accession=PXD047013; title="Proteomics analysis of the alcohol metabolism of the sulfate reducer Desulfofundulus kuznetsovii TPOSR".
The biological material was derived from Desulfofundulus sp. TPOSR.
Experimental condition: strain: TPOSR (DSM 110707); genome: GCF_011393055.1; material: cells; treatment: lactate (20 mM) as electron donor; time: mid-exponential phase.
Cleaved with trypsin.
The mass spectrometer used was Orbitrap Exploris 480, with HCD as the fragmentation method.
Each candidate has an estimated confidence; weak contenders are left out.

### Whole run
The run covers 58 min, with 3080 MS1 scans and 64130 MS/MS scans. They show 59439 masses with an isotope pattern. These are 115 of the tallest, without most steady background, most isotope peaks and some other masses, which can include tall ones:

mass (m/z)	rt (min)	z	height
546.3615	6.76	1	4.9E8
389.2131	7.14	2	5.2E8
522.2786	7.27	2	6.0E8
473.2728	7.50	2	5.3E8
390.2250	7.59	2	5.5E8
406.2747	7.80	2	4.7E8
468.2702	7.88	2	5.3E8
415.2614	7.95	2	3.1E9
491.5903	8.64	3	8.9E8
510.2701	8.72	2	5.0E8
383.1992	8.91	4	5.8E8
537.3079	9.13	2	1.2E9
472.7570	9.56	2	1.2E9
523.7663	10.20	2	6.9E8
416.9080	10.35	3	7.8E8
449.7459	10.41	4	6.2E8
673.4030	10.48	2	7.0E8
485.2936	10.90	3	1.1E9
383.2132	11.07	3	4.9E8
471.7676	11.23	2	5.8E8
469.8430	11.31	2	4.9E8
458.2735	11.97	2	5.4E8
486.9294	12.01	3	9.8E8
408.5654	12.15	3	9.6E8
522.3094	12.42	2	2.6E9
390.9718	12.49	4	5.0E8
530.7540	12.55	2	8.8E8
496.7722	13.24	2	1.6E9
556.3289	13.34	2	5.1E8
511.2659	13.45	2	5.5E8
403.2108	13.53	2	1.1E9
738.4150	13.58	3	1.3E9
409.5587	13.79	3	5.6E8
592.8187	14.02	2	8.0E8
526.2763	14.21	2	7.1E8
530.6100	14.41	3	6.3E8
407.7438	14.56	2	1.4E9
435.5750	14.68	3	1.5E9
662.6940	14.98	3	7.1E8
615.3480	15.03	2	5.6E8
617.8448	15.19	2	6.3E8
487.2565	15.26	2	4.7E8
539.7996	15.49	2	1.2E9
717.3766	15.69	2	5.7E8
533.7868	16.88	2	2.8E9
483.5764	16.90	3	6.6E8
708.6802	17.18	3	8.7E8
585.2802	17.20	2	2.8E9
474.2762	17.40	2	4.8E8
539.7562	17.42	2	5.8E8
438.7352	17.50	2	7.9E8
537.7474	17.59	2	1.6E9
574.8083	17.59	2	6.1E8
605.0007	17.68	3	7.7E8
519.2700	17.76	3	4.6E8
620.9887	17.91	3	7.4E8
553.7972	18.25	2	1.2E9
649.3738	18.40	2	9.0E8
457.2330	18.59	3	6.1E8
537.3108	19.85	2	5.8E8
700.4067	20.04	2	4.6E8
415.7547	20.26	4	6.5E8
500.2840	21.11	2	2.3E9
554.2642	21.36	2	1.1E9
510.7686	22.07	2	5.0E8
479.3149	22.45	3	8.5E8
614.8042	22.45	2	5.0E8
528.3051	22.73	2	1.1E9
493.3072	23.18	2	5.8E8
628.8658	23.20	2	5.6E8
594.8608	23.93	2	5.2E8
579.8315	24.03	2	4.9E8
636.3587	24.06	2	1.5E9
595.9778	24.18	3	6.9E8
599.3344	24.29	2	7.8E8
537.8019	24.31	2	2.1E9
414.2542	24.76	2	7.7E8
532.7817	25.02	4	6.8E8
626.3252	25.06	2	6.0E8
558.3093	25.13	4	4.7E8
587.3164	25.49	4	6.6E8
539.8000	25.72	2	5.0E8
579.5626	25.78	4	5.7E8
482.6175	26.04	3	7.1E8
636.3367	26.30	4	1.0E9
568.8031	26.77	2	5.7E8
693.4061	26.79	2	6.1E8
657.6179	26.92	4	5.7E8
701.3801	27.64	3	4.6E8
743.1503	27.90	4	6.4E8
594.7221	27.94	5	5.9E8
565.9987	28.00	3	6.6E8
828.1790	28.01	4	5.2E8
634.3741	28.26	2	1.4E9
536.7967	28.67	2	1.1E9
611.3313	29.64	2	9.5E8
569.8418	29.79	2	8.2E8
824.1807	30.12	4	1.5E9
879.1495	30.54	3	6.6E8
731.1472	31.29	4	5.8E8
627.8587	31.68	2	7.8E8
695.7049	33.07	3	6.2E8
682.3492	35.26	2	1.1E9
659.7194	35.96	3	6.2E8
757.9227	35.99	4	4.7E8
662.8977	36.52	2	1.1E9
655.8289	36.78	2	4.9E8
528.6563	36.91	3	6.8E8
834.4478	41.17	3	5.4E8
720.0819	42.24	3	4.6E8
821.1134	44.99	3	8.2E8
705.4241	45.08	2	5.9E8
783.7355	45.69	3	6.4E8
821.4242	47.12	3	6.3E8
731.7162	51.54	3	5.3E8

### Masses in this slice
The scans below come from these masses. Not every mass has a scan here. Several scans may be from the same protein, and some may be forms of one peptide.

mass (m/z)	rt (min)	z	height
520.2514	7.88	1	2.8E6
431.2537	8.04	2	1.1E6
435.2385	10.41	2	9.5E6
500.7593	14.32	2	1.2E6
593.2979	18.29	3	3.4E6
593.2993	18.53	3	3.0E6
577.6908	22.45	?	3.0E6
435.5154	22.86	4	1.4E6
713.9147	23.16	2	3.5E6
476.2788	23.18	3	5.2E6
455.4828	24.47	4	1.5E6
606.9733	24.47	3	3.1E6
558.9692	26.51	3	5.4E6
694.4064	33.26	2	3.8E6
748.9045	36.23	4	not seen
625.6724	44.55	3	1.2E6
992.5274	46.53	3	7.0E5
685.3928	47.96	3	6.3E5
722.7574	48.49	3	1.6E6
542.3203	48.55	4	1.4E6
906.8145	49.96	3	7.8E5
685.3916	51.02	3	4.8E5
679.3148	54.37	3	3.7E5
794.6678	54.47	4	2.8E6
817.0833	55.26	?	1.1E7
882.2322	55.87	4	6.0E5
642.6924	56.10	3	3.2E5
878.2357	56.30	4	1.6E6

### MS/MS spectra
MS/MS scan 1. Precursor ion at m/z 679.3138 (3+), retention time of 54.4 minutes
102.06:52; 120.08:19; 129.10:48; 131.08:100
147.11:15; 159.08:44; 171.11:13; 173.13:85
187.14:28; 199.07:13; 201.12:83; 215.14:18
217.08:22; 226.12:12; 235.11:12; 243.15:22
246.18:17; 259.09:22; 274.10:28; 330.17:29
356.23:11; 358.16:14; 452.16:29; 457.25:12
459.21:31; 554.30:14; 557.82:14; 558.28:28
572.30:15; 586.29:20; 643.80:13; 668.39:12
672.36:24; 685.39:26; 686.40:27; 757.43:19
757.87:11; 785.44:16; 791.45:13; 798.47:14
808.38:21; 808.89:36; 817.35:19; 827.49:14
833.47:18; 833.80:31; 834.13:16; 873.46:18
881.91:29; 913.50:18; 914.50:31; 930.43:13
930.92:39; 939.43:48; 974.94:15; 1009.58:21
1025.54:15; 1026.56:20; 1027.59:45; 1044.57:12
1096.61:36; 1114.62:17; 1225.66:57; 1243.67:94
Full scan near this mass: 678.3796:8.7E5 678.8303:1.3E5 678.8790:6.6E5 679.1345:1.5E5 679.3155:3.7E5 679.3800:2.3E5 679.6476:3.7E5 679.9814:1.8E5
Suggested sequence: SADFTLDDFLEQLQEVK with a calcium ion in place of two protons (+37.947 Da) (unlocalised)
Reliability: 90%
Competing matches: n/a
Ions assigned: 102.06 -> imm(E); 120.08 -> imm(F); 129.10 -> y1-H2O; 131.08 -> a2; 147.11 -> y1; 159.08 -> b2; 246.18 -> y2; 274.10 -> b3; 643.80 -> y10 2+; 808.38 -> y13 2+; 873.46 -> y7; 881.91 -> y14 2+; 930.43 -> y15-H2O 2+; 930.92 -> y15-NH3 2+; 939.43 -> y15 2+; 974.94 -> y16 2+

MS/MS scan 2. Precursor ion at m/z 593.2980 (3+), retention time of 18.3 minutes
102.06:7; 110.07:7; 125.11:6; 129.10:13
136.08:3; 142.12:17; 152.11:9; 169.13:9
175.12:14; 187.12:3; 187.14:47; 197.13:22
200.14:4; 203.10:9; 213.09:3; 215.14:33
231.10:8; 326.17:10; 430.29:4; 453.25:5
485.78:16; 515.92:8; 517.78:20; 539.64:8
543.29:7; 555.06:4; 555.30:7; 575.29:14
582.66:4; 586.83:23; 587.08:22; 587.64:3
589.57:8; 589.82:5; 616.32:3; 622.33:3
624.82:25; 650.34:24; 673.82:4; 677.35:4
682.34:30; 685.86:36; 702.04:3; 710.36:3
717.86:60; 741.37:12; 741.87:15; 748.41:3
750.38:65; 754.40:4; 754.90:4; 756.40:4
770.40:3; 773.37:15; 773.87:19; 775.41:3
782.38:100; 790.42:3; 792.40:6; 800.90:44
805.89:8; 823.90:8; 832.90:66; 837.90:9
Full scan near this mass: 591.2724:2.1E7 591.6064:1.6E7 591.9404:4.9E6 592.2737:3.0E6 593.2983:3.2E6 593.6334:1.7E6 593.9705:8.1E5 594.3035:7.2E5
Suggested sequence: LTEADVDEAM[Oxidation]KEVRR
Reliability: 99%
Competing matches: n/a
Ions assigned: 102.06 -> imm(E); 175.12 -> y1; 187.14 -> a2; 197.13 -> b2-H2O; 203.10 -> TE-CO internal; 213.09 -> TE-H2O internal; 215.14 -> b2; 231.10 -> TE internal; 326.17 -> b3-H2O; 430.29 -> y3; 453.25 -> y7 2+; 485.78 -> y8-CH4SO 2+; 517.78 -> y8 2+; 543.29 -> y9-CH4SO 2+; 575.29 -> y9 2+; 624.82 -> y10 2+; 650.34 -> y11-CH4SO 2+; 673.82 -> y11-NH3 2+; 682.34 -> y11 2+; 685.86 -> y12-CH4SO 2+; 717.86 -> y12 2+; 750.38 -> y13-CH4SO 2+; 773.37 -> y13-H2O 2+; 773.87 -> y13-NH3 2+; 782.38 -> y13 2+; 800.90 -> y14-CH4SO 2+; 823.90 -> y14-H2O 2+; 832.90 -> y14 2+

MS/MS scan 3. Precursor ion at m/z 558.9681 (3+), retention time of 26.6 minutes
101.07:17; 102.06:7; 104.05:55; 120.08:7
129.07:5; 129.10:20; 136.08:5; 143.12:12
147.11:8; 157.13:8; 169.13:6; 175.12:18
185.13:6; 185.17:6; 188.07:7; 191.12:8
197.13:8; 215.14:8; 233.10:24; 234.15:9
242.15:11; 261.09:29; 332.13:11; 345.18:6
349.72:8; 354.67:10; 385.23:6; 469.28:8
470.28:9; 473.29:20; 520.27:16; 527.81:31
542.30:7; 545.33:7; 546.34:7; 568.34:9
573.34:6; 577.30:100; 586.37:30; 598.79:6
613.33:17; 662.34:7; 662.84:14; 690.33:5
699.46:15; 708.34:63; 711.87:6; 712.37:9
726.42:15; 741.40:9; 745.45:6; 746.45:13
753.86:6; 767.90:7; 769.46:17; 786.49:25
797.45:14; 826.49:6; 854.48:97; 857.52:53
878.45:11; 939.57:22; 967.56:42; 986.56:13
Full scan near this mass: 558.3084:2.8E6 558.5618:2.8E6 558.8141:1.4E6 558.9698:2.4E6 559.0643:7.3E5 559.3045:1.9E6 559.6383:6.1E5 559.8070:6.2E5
Suggested sequence: IVRDELAGLMGGTQSK
Reliability: 99%
Competing matches: n/a
Ions assigned: 101.07 -> imm(Q); 102.06 -> imm(E); 104.05 -> imm(M); 129.07 -> AG internal; 129.10 -> y1-H2O; 147.11 -> y1; 157.13 -> LA-CO internal; 185.13 -> LA internal; 185.17 -> a2; 234.15 -> y2; 242.15 -> LAG internal; 345.18 -> y3-NH3; 354.67 -> y7 2+; 520.27 -> y5; 577.30 -> y6; 613.33 -> b5; 690.33 -> y7-H2O; 708.34 -> y7; 712.37 -> b14-H2O 2+; 726.42 -> b6; 769.46 -> a7; 797.45 -> b7; 826.49 -> a8; 854.48 -> b8; 878.45 -> y9; 939.57 -> a9; 967.56 -> b9

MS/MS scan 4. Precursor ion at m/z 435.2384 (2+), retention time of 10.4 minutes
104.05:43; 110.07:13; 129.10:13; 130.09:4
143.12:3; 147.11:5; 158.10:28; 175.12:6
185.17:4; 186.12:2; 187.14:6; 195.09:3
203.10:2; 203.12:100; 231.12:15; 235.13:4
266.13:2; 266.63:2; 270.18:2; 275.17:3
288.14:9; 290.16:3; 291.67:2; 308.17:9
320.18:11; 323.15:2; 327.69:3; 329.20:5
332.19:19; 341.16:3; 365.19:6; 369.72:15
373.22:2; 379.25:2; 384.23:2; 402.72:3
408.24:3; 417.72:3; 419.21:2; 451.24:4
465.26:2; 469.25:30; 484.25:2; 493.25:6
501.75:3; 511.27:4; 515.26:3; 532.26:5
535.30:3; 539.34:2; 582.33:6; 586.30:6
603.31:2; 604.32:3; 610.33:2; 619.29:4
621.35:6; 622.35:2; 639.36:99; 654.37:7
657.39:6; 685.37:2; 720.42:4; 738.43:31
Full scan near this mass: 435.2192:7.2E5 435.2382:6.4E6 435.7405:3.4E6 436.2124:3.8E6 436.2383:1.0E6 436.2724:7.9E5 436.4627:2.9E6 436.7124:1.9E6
Suggested sequence: MVGLHGAGK
Reliability: 99%
Competing matches: n/a
Ions assigned: 104.05 -> imm(M); 110.07 -> imm(H); 129.10 -> y1-H2O; 130.09 -> y1-NH3; 147.11 -> y1; 186.12 -> y2-H2O; 195.09 -> HG internal; 203.12 -> a2; 231.12 -> b2; 235.13 -> y5 2+; 266.13 -> HGA internal; 275.17 -> y3; 288.14 -> b3; 291.67 -> y6 2+; 308.17 -> GLH internal; 320.18 -> y7 2+; 323.15 -> HGAG internal; 332.19 -> y4; 365.19 -> GLHG internal; 369.72 -> y8 2+; 469.25 -> y5; 582.33 -> y6; 639.36 -> y7; 738.43 -> y8

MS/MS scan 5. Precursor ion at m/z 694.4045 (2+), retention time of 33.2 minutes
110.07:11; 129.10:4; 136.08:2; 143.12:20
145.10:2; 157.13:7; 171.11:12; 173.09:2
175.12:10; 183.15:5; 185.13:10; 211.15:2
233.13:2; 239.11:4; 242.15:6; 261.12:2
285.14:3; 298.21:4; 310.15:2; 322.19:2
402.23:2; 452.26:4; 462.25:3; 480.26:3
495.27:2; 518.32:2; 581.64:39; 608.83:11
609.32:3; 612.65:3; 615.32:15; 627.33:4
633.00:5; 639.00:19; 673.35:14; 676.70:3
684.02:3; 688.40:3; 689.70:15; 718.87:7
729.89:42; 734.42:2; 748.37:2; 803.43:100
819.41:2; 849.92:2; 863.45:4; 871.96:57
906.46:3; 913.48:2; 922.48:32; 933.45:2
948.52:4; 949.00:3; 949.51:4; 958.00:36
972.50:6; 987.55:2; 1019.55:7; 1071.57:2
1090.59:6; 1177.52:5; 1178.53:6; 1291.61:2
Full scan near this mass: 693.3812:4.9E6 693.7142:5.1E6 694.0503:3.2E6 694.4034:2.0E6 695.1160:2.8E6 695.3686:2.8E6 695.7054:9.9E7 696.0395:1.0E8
Suggested sequence: ALLAADVNFQVVK
Reliability: 90%
Competing matches: n/a
Ions assigned: 129.10 -> y1-H2O; 157.13 -> a2; 185.13 -> b2; 298.21 -> b3; 734.42 -> y6; 948.52 -> y8; 1019.55 -> y9; 1090.59 -> y10

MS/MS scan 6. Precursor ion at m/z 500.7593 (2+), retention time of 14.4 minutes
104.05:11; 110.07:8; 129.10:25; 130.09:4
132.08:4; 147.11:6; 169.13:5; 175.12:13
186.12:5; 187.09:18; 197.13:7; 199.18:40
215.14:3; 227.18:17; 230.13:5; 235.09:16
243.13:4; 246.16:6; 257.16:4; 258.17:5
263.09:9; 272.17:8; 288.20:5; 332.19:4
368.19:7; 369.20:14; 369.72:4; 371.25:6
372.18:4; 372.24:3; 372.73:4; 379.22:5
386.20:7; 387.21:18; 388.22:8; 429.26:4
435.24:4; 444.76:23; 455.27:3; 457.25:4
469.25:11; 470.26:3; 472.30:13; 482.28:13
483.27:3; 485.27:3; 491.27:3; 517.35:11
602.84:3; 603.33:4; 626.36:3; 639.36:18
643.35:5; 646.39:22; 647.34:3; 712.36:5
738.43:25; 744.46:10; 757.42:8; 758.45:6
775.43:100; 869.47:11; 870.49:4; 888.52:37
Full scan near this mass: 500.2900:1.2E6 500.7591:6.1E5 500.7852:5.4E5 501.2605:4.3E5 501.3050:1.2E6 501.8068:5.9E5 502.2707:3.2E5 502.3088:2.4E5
Against scan 4, this peptide measures about 131.04 Da heavier. The peaks in common include scan 4's y1, y4, y5, y7, y8 and y8 2+.
Suggested sequence: MMVGLHGAGK
Reliability: 99%
Competing matches: n/a
Ions assigned: 104.05 -> imm(M); 110.07 -> imm(H); 129.10 -> y1-H2O; 130.09 -> y1-NH3; 147.11 -> y1; 186.12 -> y2-H2O; 235.09 -> a2; 257.16 -> y3-H2O; 263.09 -> b2; 332.19 -> y4; 369.72 -> y8 2+; 435.24 -> y9 2+; 469.25 -> y5; 639.36 -> y7; 738.43 -> y8; 869.47 -> y9

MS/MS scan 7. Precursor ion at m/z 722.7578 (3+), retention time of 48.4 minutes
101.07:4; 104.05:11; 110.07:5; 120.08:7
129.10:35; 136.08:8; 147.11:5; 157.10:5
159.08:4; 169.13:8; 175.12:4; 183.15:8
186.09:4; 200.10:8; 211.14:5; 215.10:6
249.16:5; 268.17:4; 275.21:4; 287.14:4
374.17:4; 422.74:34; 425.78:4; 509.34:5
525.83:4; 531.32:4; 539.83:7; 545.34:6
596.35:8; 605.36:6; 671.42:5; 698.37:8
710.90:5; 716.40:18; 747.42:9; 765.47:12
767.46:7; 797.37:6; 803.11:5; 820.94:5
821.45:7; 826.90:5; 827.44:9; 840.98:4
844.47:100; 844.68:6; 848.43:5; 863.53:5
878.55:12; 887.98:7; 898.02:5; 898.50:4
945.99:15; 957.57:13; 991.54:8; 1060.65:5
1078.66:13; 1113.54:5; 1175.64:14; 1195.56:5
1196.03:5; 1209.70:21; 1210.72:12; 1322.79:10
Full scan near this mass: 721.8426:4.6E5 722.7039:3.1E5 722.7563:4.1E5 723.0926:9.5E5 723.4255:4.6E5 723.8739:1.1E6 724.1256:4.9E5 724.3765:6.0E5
Suggested sequence: KLGPIQQIISMIPGLGNMKK
Reliability: 99%
Competing matches: n/a
Ions assigned: 101.07 -> imm(Q); 104.05 -> imm(M); 129.10 -> y1-H2O; 147.11 -> y1; 183.15 -> PI-CO internal; 211.14 -> PI internal; 275.21 -> y2; 422.74 -> y8 2+; 509.34 -> b5; 531.32 -> b10-NH3 2+; 539.83 -> b10 2+; 596.35 -> b11-H2O 2+; 605.36 -> b11 2+; 747.42 -> y7; 765.47 -> b7; 820.94 -> y15-NH3 2+; 821.45 -> y15-NH3 2+ M+1; 827.44 -> y8-NH3; 844.47 -> y8; 878.55 -> b8; 957.57 -> y9; 1060.65 -> b10-H2O; 1078.66 -> b10; 1175.64 -> y11; 1209.70 -> b11; 1322.79 -> b12

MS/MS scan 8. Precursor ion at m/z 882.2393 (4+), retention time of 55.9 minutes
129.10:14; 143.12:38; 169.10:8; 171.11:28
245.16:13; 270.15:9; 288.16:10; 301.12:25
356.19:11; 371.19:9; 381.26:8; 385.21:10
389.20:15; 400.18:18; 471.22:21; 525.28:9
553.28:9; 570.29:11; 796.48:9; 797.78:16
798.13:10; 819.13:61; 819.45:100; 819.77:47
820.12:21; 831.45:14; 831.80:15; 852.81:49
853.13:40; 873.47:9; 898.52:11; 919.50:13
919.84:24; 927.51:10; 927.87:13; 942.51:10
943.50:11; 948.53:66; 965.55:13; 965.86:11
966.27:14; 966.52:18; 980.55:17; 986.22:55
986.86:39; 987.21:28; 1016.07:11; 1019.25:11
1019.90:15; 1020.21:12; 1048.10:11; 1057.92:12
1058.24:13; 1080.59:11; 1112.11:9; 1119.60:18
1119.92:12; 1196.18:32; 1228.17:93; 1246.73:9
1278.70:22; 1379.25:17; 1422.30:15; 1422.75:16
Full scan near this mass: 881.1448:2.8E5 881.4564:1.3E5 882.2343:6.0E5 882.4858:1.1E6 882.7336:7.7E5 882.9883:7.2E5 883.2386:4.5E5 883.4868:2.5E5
Suggested sequence: AVGQDVLSSLTPAQQVIKIVRDELAGLM[Oxidation]GGTQSK
Reliability: 90%
Competing matches: n/a
Ions assigned: 129.10 -> y1-H2O; 143.12 -> a2; 171.11 -> b2; 270.15 -> TPA internal; 288.16 -> LSS internal; 301.12 -> GQD internal; 356.19 -> b4; 371.19 -> ELAG internal; 389.20 -> SSLT internal; 400.18 -> VGQD internal; 471.22 -> b5; 570.29 -> b6; 819.13 -> y23 3+; 852.81 -> y24 3+; 919.50 -> y26 3+; 919.84 -> y26 3+ M+1; 948.53 -> y27 3+; 966.52 -> y18 2+; 986.22 -> y28 3+; 1016.07 -> y19 2+; 1019.25 -> y29 3+; 1196.18 -> y23-CH4SO 2+; 1228.17 -> y23 2+; 1278.70 -> y24 2+; 1422.30 -> y27 2+

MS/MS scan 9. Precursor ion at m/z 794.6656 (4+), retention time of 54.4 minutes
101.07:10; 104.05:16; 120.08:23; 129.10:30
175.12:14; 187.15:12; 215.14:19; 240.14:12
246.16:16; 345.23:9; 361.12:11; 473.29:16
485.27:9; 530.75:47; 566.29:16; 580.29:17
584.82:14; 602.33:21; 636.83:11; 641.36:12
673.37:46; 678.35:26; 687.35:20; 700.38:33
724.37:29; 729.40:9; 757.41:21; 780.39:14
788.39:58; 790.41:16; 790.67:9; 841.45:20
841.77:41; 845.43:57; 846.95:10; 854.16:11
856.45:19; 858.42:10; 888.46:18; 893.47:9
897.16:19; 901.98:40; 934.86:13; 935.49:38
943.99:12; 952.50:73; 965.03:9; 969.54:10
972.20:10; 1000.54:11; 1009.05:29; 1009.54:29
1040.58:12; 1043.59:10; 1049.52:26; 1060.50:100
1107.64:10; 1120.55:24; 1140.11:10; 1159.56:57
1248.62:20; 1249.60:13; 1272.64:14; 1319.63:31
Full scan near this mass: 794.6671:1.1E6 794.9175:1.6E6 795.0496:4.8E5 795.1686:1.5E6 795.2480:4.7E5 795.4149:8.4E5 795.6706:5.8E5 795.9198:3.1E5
Suggested sequence: MADRILGMGDVLTLIEKAQANFDAEQVAR
Reliability: 99%
Competing matches: n/a
Ions assigned: 101.07 -> imm(Q); 104.05 -> imm(M); 120.08 -> imm(F); 175.12 -> y1; 187.15 -> LT-CO internal; 215.14 -> LT internal; 246.16 -> y2; 345.23 -> y3; 361.12 -> GMGD internal; 473.29 -> y4; 530.75 -> b10 2+; 580.29 -> b11 2+; 602.33 -> y5; 636.83 -> b12 2+; 673.37 -> y6; 678.35 -> b13-H2O 2+; 687.35 -> b13 2+; 700.38 -> b6; 724.37 -> y13 2+; 757.41 -> b7; 788.39 -> y7; 790.41 -> precursor-NH3 4+; 845.43 -> y15 2+; 856.45 -> b16-NH3 2+; 888.46 -> b8; 893.47 -> y16-NH3 2+; 901.98 -> y16 2+; 943.99 -> y17-NH3 2+; 952.50 -> y17 2+; 1000.54 -> y18-NH3 2+; 1009.05 -> y18 2+; 1049.52 -> y9; 1060.50 -> b10; 1120.55 -> y10; 1159.56 -> b11; 1248.62 -> y11; 1272.64 -> b12; 1319.63 -> y12

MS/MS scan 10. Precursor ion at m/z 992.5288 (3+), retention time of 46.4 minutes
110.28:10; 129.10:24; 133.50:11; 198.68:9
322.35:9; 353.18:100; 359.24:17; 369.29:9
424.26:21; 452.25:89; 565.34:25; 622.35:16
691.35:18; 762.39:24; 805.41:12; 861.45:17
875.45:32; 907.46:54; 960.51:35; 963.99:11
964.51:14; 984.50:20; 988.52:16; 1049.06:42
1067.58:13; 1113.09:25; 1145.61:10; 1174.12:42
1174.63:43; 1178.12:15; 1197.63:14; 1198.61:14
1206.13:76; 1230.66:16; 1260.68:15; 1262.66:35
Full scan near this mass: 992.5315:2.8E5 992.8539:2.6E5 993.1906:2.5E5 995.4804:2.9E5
Suggested sequence: [Gln->pyro-Glu]-QLQVLGEQLGIPVFSM[Oxidation]GDRHTPVDIAR
Reliability: 90%
Competing matches: n/a
Ions assigned: 353.18 -> b3; 359.24 -> y3; 424.26 -> a4; 452.25 -> b4; 565.34 -> b5; 622.35 -> b6; 861.45 -> b8-H2O; 875.45 -> y16-CH4SO 2+; 907.46 -> y16 2+; 963.99 -> y17 2+; 1049.06 -> y19 2+; 1113.09 -> y20 2+; 1145.61 -> b11-NH3; 1174.12 -> y22-CH4SO 2+; 1206.13 -> y22 2+; 1230.66 -> y23-CH4SO 2+; 1262.66 -> y23 2+

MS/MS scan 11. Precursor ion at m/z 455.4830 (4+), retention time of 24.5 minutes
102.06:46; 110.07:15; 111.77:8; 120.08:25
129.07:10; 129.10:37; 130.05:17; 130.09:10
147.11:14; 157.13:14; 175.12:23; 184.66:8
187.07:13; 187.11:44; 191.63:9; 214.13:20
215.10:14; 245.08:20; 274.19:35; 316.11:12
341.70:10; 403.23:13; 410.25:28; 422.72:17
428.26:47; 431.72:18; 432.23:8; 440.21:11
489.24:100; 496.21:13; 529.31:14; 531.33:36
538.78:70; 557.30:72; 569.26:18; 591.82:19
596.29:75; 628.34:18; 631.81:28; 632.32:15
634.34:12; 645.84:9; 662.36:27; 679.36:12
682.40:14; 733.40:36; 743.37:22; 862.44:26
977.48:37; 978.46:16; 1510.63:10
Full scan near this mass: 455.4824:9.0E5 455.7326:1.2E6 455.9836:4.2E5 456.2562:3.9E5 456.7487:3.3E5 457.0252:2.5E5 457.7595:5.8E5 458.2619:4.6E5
Suggested sequence: GRLTEADVDEAMKEVR
Reliability: 99%
Competing matches: n/a
Ions assigned: 102.06 -> imm(E); 175.12 -> y1; 187.07 -> AD internal; 187.11 -> DV-CO internal; 214.13 -> b2; 215.10 -> DV internal; 245.08 -> DE internal; 274.19 -> y2; 316.11 -> EAD internal; 403.23 -> y3; 410.25 -> b4-H2O; 422.72 -> y7-H2O 2+; 428.26 -> b4; 431.72 -> y7 2+; 489.24 -> y8 2+; 529.31 -> a5; 531.33 -> y4; 538.78 -> y9 2+; 557.30 -> b5; 596.29 -> y10 2+; 628.34 -> b6; 631.81 -> y11 2+; 662.36 -> y5; 733.40 -> y6; 743.37 -> b7; 862.44 -> y7; 977.48 -> y8

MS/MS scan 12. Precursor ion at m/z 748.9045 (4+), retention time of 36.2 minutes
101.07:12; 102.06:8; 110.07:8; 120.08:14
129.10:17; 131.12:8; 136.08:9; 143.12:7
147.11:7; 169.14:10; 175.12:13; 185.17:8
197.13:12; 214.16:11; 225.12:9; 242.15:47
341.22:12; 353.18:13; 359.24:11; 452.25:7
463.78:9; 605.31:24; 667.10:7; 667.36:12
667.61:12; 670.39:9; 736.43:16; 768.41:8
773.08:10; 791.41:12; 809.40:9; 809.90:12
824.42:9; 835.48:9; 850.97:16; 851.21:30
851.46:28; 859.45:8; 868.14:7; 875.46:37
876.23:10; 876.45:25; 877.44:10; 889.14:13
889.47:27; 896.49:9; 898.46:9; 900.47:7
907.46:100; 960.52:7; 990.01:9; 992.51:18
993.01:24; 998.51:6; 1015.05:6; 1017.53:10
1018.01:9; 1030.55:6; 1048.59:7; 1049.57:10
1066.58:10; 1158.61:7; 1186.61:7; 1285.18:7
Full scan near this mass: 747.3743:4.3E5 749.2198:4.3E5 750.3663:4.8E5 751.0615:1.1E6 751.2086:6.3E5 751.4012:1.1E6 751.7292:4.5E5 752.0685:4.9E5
Suggested sequence: QLQVLGEQLGIPVFSM[Oxidation]GDRHTPVDIAR
Reliability: 90%
Competing matches: n/a
Ions assigned: 101.07 -> a1; 102.06 -> imm(E); 110.07 -> imm(H); 120.08 -> imm(F); 169.14 -> PV-CO internal; 175.12 -> y1; 197.13 -> PV internal; 214.16 -> a2; 225.12 -> b2-NH3; 242.15 -> b2; 341.22 -> LQV internal; 353.18 -> b3-NH3; 359.24 -> y3; 452.25 -> b4-NH3; 605.31 -> y16 3+; 670.39 -> y6; 809.40 -> y14 2+; 809.90 -> y14 2+ M+1; 875.46 -> y16-CH4SO 2+; 896.49 -> b8; 898.46 -> y16-H2O 2+; 907.46 -> y16 2+; 960.52 -> y18-CH4SO 2+; 992.51 -> y18 2+; 993.01 -> y18 2+ M+1; 1048.59 -> b10-H2O; 1049.57 -> b10-NH3; 1066.58 -> b10

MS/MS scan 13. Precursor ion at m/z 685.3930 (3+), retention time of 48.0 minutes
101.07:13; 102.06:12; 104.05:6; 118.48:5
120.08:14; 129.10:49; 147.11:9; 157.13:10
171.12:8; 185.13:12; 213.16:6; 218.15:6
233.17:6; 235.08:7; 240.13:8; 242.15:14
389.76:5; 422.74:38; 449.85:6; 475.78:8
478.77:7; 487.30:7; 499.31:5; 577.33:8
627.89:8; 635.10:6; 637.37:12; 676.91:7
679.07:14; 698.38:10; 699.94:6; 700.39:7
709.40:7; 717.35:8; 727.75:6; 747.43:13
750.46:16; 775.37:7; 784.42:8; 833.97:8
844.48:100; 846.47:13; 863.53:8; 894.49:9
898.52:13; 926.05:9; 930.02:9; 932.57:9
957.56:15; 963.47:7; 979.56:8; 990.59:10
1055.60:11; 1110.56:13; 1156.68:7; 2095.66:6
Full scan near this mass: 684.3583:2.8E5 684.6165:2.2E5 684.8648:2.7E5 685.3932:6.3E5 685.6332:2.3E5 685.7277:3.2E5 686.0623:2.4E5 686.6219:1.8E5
Relative to scan 7, the neutral mass is about 112.09 Da lighter. Shared peaks include scan 7's y1, y7, y8, y8 2+ and y9.
Suggested sequence: LGPIQQIISM[Oxidation]IPGLGNMKK
Reliability: 90%
Competing matches: n/a
Ions assigned: 101.07 -> imm(Q); 104.05 -> imm(M); 129.10 -> y1-H2O; 147.11 -> y1; 171.12 -> b2; 422.74 -> y8 2+; 637.37 -> b6; 700.39 -> y13-H2O 2+; 709.40 -> y13 2+; 747.43 -> y7; 750.46 -> b7; 844.48 -> y8; 863.53 -> b8; 932.57 -> b9-H2O; 957.56 -> y9

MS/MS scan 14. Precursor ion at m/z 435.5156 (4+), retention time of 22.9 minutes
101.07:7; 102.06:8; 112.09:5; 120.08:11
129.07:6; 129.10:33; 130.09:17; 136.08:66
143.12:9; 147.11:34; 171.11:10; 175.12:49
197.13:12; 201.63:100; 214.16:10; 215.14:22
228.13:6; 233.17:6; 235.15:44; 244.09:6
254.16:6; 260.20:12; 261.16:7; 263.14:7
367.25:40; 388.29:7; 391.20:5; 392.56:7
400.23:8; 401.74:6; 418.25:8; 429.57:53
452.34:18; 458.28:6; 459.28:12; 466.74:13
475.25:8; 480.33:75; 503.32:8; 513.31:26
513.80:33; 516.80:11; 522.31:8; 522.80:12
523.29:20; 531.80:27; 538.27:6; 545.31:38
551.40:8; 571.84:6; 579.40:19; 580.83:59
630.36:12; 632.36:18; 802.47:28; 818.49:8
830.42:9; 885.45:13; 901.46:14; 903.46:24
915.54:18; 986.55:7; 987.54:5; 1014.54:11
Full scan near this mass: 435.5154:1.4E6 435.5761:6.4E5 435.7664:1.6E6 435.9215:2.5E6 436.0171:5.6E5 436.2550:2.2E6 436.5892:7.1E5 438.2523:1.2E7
Suggested sequence: RPLLVAGDVYRPAAIK
Reliability: 99%
Competing matches: n/a
Ions assigned: 112.09 -> imm(R-NH3); 129.10 -> y1-H2O; 130.09 -> y1-NH3; 136.08 -> imm(Y); 147.11 -> y1; 175.12 -> b3-H2O 2+; 228.13 -> VAG internal; 244.09 -> AGD internal; 254.16 -> b2; 260.20 -> y2; 367.25 -> b3; 452.34 -> a4; 459.28 -> y8 2+; 480.33 -> b4; 516.80 -> y9 2+; 545.31 -> y10 2+; 551.40 -> a5; 579.40 -> b5; 580.83 -> y11 2+; 630.36 -> y12 2+; 818.49 -> y7
Further peaks fit a co-eluting peptide: YVQLGLEDKIK, 3+, precursor 435.92. Ions: 263.14 -> b2; 388.29 -> y3; 391.20 -> b3; 503.32 -> y4; 632.36 -> y5; 802.47 -> y7

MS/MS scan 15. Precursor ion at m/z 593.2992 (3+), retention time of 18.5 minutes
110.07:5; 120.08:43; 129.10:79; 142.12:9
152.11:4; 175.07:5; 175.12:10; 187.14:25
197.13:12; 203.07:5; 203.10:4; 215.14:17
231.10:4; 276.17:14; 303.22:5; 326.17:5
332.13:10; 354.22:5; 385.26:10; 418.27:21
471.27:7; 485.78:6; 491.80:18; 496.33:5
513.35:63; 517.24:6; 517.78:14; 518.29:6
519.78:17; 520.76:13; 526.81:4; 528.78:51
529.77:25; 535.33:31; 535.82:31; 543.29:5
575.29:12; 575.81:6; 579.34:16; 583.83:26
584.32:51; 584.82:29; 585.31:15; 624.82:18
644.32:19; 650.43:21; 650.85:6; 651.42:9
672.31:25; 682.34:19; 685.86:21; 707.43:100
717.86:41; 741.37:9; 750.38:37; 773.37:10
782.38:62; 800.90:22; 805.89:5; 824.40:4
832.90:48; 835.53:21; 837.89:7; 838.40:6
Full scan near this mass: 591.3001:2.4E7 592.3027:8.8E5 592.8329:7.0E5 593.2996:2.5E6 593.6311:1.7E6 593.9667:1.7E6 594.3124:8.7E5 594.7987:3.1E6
The same precursor as scan 2 and at about the same time. Shared peaks include that scan's y1, y8 2+, y9 2+, y10 2+, y11 2+, y12 2+, y13 2+ and y14 2+.
Suggested sequence: LTEADVDEAM[Oxidation]KEVRR
Reliability: 99%
Competing matches: n/a
Ions assigned: 175.12 -> y1; 187.14 -> a2; 197.13 -> b2-H2O; 215.14 -> b2; 326.17 -> b3-H2O; 485.78 -> y8-CH4SO 2+; 517.78 -> y8 2+; 543.29 -> y9-CH4SO 2+; 575.29 -> y9 2+; 624.82 -> y10 2+; 682.34 -> y11 2+; 685.86 -> y12-CH4SO 2+; 717.86 -> y12 2+; 750.38 -> y13-CH4SO 2+; 773.37 -> y13-H2O 2+; 782.38 -> y13 2+; 800.90 -> y14-CH4SO 2+; 832.90 -> y14 2+

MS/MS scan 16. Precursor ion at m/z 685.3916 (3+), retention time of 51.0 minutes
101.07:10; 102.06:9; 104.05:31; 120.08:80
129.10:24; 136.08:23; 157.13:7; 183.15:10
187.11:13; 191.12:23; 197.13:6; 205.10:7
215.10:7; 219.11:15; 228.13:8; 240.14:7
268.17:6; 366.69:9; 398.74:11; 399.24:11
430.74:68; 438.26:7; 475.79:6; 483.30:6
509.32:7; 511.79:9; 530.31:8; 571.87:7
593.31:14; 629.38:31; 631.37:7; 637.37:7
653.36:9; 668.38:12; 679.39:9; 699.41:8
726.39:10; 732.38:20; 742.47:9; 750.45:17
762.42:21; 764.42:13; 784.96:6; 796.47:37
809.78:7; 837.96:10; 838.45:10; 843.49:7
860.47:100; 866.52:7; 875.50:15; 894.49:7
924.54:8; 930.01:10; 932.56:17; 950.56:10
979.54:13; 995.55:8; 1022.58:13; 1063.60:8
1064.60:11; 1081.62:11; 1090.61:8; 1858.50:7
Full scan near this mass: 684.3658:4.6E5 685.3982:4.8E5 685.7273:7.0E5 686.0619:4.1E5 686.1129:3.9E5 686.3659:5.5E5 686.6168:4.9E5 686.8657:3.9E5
Suggested sequence: LGPIQQIISMIPGLGNM[Oxidation]KK
Reliability: 90%
Competing matches: n/a
Ions assigned: 101.07 -> imm(Q); 104.05 -> imm(M); 129.10 -> y1-H2O; 268.17 -> b3; 398.74 -> y8-CH4SO 2+; 399.24 -> y8-CH4SO 2+ M+1; 430.74 -> y8 2+; 509.32 -> b5; 593.31 -> y5; 637.37 -> b6; 679.39 -> precursor-H2O 3+; 750.45 -> b7; 764.42 -> y14-H2O 2+; 796.47 -> y8-CH4SO; 860.47 -> y8; 932.56 -> b9-H2O; 950.56 -> b9; 1063.60 -> b10-H2O; 1064.60 -> b10-NH3; 1081.62 -> b10

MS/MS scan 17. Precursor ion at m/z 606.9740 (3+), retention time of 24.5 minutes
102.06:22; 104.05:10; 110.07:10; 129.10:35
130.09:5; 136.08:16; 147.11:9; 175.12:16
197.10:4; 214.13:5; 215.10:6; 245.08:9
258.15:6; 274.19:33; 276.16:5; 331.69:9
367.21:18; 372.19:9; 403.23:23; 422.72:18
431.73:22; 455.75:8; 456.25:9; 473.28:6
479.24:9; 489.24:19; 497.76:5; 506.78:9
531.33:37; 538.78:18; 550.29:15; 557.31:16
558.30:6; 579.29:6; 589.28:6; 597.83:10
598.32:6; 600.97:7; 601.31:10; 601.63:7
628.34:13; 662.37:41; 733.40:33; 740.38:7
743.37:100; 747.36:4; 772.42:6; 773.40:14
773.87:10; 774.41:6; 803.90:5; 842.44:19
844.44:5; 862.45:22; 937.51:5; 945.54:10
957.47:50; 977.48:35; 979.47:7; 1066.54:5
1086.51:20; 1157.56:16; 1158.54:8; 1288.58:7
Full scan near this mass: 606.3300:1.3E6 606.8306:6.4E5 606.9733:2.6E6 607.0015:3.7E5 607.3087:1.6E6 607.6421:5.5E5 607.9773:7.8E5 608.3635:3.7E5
The same neutral mass as scan 11, at another charge and at about the same time. Recurring here: scan 11's y4, y5, y6, y7, y7 2+, y8, y8 2+ and y9 2+.
Suggested sequence: GRLTEADVDEAMKEVR
Reliability: 99%
Competing matches: n/a
Ions assigned: 102.06 -> imm(E); 104.05 -> imm(M); 175.12 -> y1; 197.10 -> b2-NH3; 214.13 -> b2; 215.10 -> DV internal; 245.08 -> DE internal; 258.15 -> KE internal; 274.19 -> y2; 331.69 -> y5 2+; 367.21 -> y6 2+; 372.19 -> b7 2+; 403.23 -> y3; 422.72 -> y7-H2O 2+; 431.73 -> y7 2+; 479.24 -> b9 2+; 489.24 -> y8 2+; 531.33 -> y4; 538.78 -> y9 2+; 557.31 -> b5; 600.97 -> precursor-H2O 3+; 601.31 -> precursor-H2O 3+ M+1; 628.34 -> b6; 662.37 -> y5; 733.40 -> y6; 743.37 -> b7; 842.44 -> b8; 844.44 -> y7-H2O; 862.45 -> y7; 957.47 -> b9; 977.48 -> y8; 1086.51 -> b10; 1157.56 -> b11; 1288.58 -> b12

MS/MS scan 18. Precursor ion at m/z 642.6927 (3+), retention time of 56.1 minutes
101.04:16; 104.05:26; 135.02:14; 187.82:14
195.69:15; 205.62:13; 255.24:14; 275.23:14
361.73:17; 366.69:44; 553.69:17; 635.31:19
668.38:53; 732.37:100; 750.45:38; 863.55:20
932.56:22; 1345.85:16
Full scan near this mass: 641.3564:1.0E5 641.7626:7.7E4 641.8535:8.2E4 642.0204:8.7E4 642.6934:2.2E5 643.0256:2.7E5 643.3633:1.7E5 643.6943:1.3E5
Compared with scan 16, this peptide measures about 128.10 Da lighter. The peaks in common include scan 16's b7. Moved by the same mass, divided by the ion's charge: scan 16's y8 to 732.37 (y7 here), y8 2+ to 366.69 (y7 2+ here).
Suggested sequence: LGPIQQIISMIPGLGNM[Oxidation]K
Reliability: 60%
Competing matches: n/a
Ions assigned: 104.05 -> imm(M); 366.69 -> y7 2+; 668.38 -> y7-CH4SO; 732.37 -> y7; 750.45 -> b7; 932.56 -> b9-H2O

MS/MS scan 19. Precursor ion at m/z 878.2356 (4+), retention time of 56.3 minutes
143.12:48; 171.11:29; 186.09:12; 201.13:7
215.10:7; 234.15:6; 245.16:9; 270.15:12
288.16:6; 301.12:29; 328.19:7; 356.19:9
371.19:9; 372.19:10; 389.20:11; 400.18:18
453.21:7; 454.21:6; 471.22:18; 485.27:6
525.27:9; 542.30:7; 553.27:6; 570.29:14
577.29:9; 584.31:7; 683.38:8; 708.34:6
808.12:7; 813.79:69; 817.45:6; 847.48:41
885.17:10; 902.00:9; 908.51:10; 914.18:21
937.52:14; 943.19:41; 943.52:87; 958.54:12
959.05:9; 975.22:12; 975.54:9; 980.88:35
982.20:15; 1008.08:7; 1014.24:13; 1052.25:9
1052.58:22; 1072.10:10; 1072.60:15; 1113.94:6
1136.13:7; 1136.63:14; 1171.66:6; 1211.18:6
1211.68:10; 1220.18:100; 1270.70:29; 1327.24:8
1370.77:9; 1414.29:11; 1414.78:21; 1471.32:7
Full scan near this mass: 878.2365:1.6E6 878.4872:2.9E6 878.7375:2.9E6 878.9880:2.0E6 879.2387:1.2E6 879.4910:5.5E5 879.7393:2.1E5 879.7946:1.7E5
Compared with scan 8, the neutral mass is about 16.01 Da lighter. Shared peaks include that scan's b2, b4, b5 and b6. Moved by the same mass, divided by the ion's charge: that scan's y18 2+ to 958.54, y19 2+ to 1008.08, y23 2+ to 1220.18, y23 3+ to 813.79, y24 2+ to 1270.70.
Suggested sequence: AVGQDVLSSLTPAQQVIKIVRDELAGLMGGTQSK
Reliability: 99%
Competing matches: n/a
Ions assigned: 143.12 -> a2; 171.11 -> b2; 186.09 -> GQ internal; 201.13 -> LS internal; 215.10 -> DV internal; 234.15 -> y2; 270.15 -> TPA internal; 288.16 -> LSS internal; 301.12 -> GQD internal; 356.19 -> b4; 371.19 -> ELAG internal; 389.20 -> SSLT internal; 400.18 -> VGQD internal; 453.21 -> b5-H2O; 471.22 -> b5; 542.30 -> a6; 553.27 -> b6-NH3; 570.29 -> b6; 577.29 -> y6; 683.38 -> b7; 708.34 -> y7; 813.79 -> y23 3+; 847.48 -> y24 3+; 885.17 -> y25 3+; 902.00 -> y17 2+; 914.18 -> y26 3+; 943.19 -> y27 3+; 943.52 -> y27 3+ M+1; 958.54 -> y18 2+; 980.88 -> y28 3+; 1008.08 -> y19 2+; 1052.25 -> y30 3+; 1052.58 -> y30 3+ M+1; 1072.10 -> y20 2+; 1072.60 -> y20 2+ M+1; 1113.94 -> y32 3+; 1136.13 -> y21 2+; 1136.63 -> y21 2+ M+1; 1171.66 -> y22 2+; 1211.18 -> y23-H2O 2+; 1211.68 -> y23-NH3 2+; 1220.18 -> y23 2+; 1270.70 -> y24 2+; 1327.24 -> y25 2+; 1370.77 -> y26 2+; 1414.29 -> y27 2+; 1414.78 -> y27 2+ M+1

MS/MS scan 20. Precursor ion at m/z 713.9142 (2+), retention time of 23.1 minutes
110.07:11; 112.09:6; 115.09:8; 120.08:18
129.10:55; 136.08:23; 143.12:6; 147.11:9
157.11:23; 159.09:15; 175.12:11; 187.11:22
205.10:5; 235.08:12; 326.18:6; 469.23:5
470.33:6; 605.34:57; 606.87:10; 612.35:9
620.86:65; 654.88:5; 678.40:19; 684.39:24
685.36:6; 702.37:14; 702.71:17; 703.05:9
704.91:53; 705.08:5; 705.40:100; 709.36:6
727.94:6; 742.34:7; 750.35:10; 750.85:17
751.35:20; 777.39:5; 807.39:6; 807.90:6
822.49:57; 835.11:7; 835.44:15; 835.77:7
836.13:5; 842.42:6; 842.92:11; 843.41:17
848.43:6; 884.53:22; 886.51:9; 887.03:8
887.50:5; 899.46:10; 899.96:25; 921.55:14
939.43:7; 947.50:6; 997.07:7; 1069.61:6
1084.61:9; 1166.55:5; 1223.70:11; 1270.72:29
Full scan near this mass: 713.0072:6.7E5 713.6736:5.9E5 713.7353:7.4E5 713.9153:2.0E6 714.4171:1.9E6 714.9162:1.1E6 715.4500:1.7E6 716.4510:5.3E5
Suggested sequence: RPLLVAGDVYRPA
Reliability: 99%
Competing matches: n/a
Ions assigned: 112.09 -> imm(R-NH3); 136.08 -> imm(Y); 187.11 -> y2; 326.18 -> y3-NH3; 605.34 -> y5; 612.35 -> b11-NH3 2+; 620.86 -> b11 2+; 702.37 -> y6-H2O; 704.91 -> precursor-H2O 2+; 705.40 -> precursor-NH3 2+; 777.39 -> y7; 822.49 -> b8; 848.43 -> y8; 921.55 -> b9; 947.50 -> y9; 1084.61 -> b10; 1223.70 -> b11-NH3; 1270.72 -> y12

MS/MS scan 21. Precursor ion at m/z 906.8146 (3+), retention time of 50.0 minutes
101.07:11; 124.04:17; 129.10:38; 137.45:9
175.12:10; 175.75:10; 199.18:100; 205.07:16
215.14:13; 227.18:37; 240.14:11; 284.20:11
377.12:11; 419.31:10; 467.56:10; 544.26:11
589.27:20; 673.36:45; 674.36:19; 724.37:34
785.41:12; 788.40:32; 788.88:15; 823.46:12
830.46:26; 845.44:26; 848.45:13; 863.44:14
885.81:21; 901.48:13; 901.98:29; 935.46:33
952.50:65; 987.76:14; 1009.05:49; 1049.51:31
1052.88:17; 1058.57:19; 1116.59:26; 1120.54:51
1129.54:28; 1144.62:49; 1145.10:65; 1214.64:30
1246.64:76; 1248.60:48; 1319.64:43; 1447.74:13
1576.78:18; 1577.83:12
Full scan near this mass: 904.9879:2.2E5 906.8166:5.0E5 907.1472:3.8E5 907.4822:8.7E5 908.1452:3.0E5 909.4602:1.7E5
Relative to scan 9, this peptide measures about 457.21 Da lighter. Shared peaks include that scan's y10, y11, y12, y13 2+, y15 2+, y16 2+, y17 2+ and y18 2+.
Suggested sequence: ILGM[Oxidation]GDVLTLIEKAQANFDAEQVAR
Reliability: 99%
Competing matches: n/a
Ions assigned: 101.07 -> imm(Q); 175.12 -> y1; 199.18 -> a2; 205.07 -> GM[Oxidation] internal; 215.14 -> LT internal; 227.18 -> b2; 284.20 -> b3; 377.12 -> GM[Oxidation]GD internal; 673.36 -> y6; 724.37 -> y13 2+; 788.40 -> y7; 788.88 -> y14 2+; 845.44 -> y15 2+; 901.98 -> y16 2+; 935.46 -> y8; 952.50 -> y17 2+; 1009.05 -> y18 2+; 1049.51 -> y9; 1058.57 -> y19 2+; 1120.54 -> y10; 1144.62 -> y21 2+; 1214.64 -> y23-CH4SO 2+; 1246.64 -> y23 2+; 1248.60 -> y11; 1319.64 -> y12; 1447.74 -> y13; 1576.78 -> y14

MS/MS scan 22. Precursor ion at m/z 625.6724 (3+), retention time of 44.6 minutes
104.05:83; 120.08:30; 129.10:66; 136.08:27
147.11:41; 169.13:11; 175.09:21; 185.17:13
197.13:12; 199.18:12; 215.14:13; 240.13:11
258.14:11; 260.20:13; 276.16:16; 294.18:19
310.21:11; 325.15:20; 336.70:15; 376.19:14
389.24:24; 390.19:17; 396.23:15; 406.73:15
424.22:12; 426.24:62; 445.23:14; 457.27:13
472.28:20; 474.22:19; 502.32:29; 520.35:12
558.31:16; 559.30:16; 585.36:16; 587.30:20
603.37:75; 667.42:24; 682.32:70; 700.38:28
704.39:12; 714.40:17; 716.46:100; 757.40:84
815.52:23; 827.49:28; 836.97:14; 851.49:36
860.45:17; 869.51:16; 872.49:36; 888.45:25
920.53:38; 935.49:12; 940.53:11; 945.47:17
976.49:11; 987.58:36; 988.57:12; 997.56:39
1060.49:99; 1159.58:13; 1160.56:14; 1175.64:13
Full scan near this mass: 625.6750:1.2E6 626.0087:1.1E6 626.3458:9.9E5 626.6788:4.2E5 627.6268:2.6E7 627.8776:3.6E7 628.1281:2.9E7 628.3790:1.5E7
Against scan 9, the neutral mass is about 1300.64 Da lighter. Shared peaks include scan 9's b6, b7, b8, b10 and b11.
Suggested sequence: MADRILGMGDVLTLIEK
Reliability: 90%
Competing matches: n/a
Ions assigned: 104.05 -> imm(M); 129.10 -> y1-H2O; 147.11 -> y1; 175.09 -> a2; 197.13 -> LT-H2O internal; 215.14 -> LT internal; 258.14 -> y2-H2O; 276.16 -> y2; 389.24 -> y3; 457.27 -> y8-NH3 2+; 474.22 -> b4; 502.32 -> y4; 558.31 -> y15 3+; 559.30 -> a5; 585.36 -> y5-H2O; 587.30 -> b5; 603.37 -> y5; 700.38 -> b6; 716.46 -> y6; 757.40 -> b7; 815.52 -> y7; 836.97 -> y15 2+; 860.45 -> a8; 872.49 -> y16 2+; 888.45 -> b8; 945.47 -> b9; 987.58 -> y9; 1060.49 -> b10; 1159.58 -> b11; 1175.64 -> y11

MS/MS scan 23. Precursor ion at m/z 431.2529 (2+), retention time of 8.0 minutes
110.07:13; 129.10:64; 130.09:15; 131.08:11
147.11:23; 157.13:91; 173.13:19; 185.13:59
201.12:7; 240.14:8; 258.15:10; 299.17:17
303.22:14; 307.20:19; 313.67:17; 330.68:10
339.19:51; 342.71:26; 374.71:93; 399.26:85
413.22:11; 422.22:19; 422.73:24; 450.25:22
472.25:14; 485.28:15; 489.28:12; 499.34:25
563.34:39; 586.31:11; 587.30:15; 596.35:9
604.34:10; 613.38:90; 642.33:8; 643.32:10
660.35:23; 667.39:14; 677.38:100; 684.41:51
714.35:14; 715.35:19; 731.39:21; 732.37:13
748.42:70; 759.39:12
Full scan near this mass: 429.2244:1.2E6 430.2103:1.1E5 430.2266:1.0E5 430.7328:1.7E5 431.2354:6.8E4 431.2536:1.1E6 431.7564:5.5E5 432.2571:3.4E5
Suggested sequence: LANLM[Oxidation]RK
Reliability: 98%
Competing matches: n/a
Ions assigned: 129.10 -> y1-H2O; 130.09 -> y1-NH3; 147.11 -> y1; 157.13 -> a2; 185.13 -> b2; 299.17 -> b3; 303.22 -> y2; 307.20 -> y5-CH4SO 2+; 330.68 -> y5-NH3 2+; 339.19 -> y5 2+; 342.71 -> y6-CH4SO 2+; 374.71 -> y6 2+; 399.26 -> precursor-CH4SO 2+; 450.25 -> y3; 499.34 -> y4-CH4SO; 563.34 -> y4; 613.38 -> y5-CH4SO; 660.35 -> y5-NH3; 677.38 -> y5; 731.39 -> y6-NH3; 748.42 -> y6

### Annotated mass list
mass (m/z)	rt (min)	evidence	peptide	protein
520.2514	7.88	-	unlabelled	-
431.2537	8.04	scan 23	LANLM[Oxidation]RK	ffh
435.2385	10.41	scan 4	MVGLHGAGK	ffh
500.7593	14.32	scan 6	MMVGLHGAGK	ffh
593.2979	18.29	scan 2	LTEADVDEAM[Oxidation]KEVRR	ffh
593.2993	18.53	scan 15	LTEADVDEAM[Oxidation]KEVRR	ffh
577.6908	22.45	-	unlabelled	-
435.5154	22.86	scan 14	RPLLVAGDVYRPAAIK	a variant or close relative of ffh
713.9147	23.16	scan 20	RPLLVAGDVYRPA	a variant or close relative of ffh
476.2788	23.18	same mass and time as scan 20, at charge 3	RPLLVAGDVYRPA	a variant or close relative of ffh
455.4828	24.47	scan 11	GRLTEADVDEAMKEVR	ffh
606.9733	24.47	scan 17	GRLTEADVDEAMKEVR	ffh
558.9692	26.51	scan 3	IVRDELAGLMGGTQSK	ffh
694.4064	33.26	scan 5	ALLAADVNFQVVK	ffh
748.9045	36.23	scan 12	QLQVLGEQLGIPVFSM[Oxidation]GDRHTPVDIAR	ffh
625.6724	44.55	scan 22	MADRILGMGDVLTLIEK	ffh
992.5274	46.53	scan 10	[Gln->pyro-Glu]-QLQVLGEQLGIPVFSM[Oxidation]GDRHTPVDIAR	ffh
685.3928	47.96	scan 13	LGPIQQIISM[Oxidation]IPGLGNMKK	ffh
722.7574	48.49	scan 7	KLGPIQQIISMIPGLGNMKK	ffh
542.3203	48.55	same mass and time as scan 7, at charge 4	KLGPIQQIISMIPGLGNMKK	ffh
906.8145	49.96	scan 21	ILGM[Oxidation]GDVLTLIEKAQANFDAEQVAR	ffh
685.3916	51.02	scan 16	LGPIQQIISMIPGLGNM[Oxidation]KK	ffh
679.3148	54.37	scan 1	SADFTLDDFLEQLQEVK + a calcium ion in place of two protons (+37.947 Da) (site open)	ffh
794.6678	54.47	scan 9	MADRILGMGDVLTLIEKAQANFDAEQVAR	ffh
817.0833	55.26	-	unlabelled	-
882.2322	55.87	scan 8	AVGQDVLSSLTPAQQVIKIVRDELAGLM[Oxidation]GGTQSK	ffh
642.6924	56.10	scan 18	LGPIQQIISMIPGLGNM[Oxidation]K (uncertain)	ffh, if the peptide is right
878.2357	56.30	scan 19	AVGQDVLSSLTPAQQVIKIVRDELAGLMGGTQSK	ffh

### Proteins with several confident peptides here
- Scans 1, 2, 3, 4, 5, 6, 7, 8, 9, 10, 11, 12, 13, 14, 15, 16, 17, 19, 20, 21, 22 and 23: 17 peptides of Signal recognition particle protein (ffh, A0A1M6KU80, Desulfofundulus thermosubterraneus) or of its close relatives. Scan 18 may belong here too.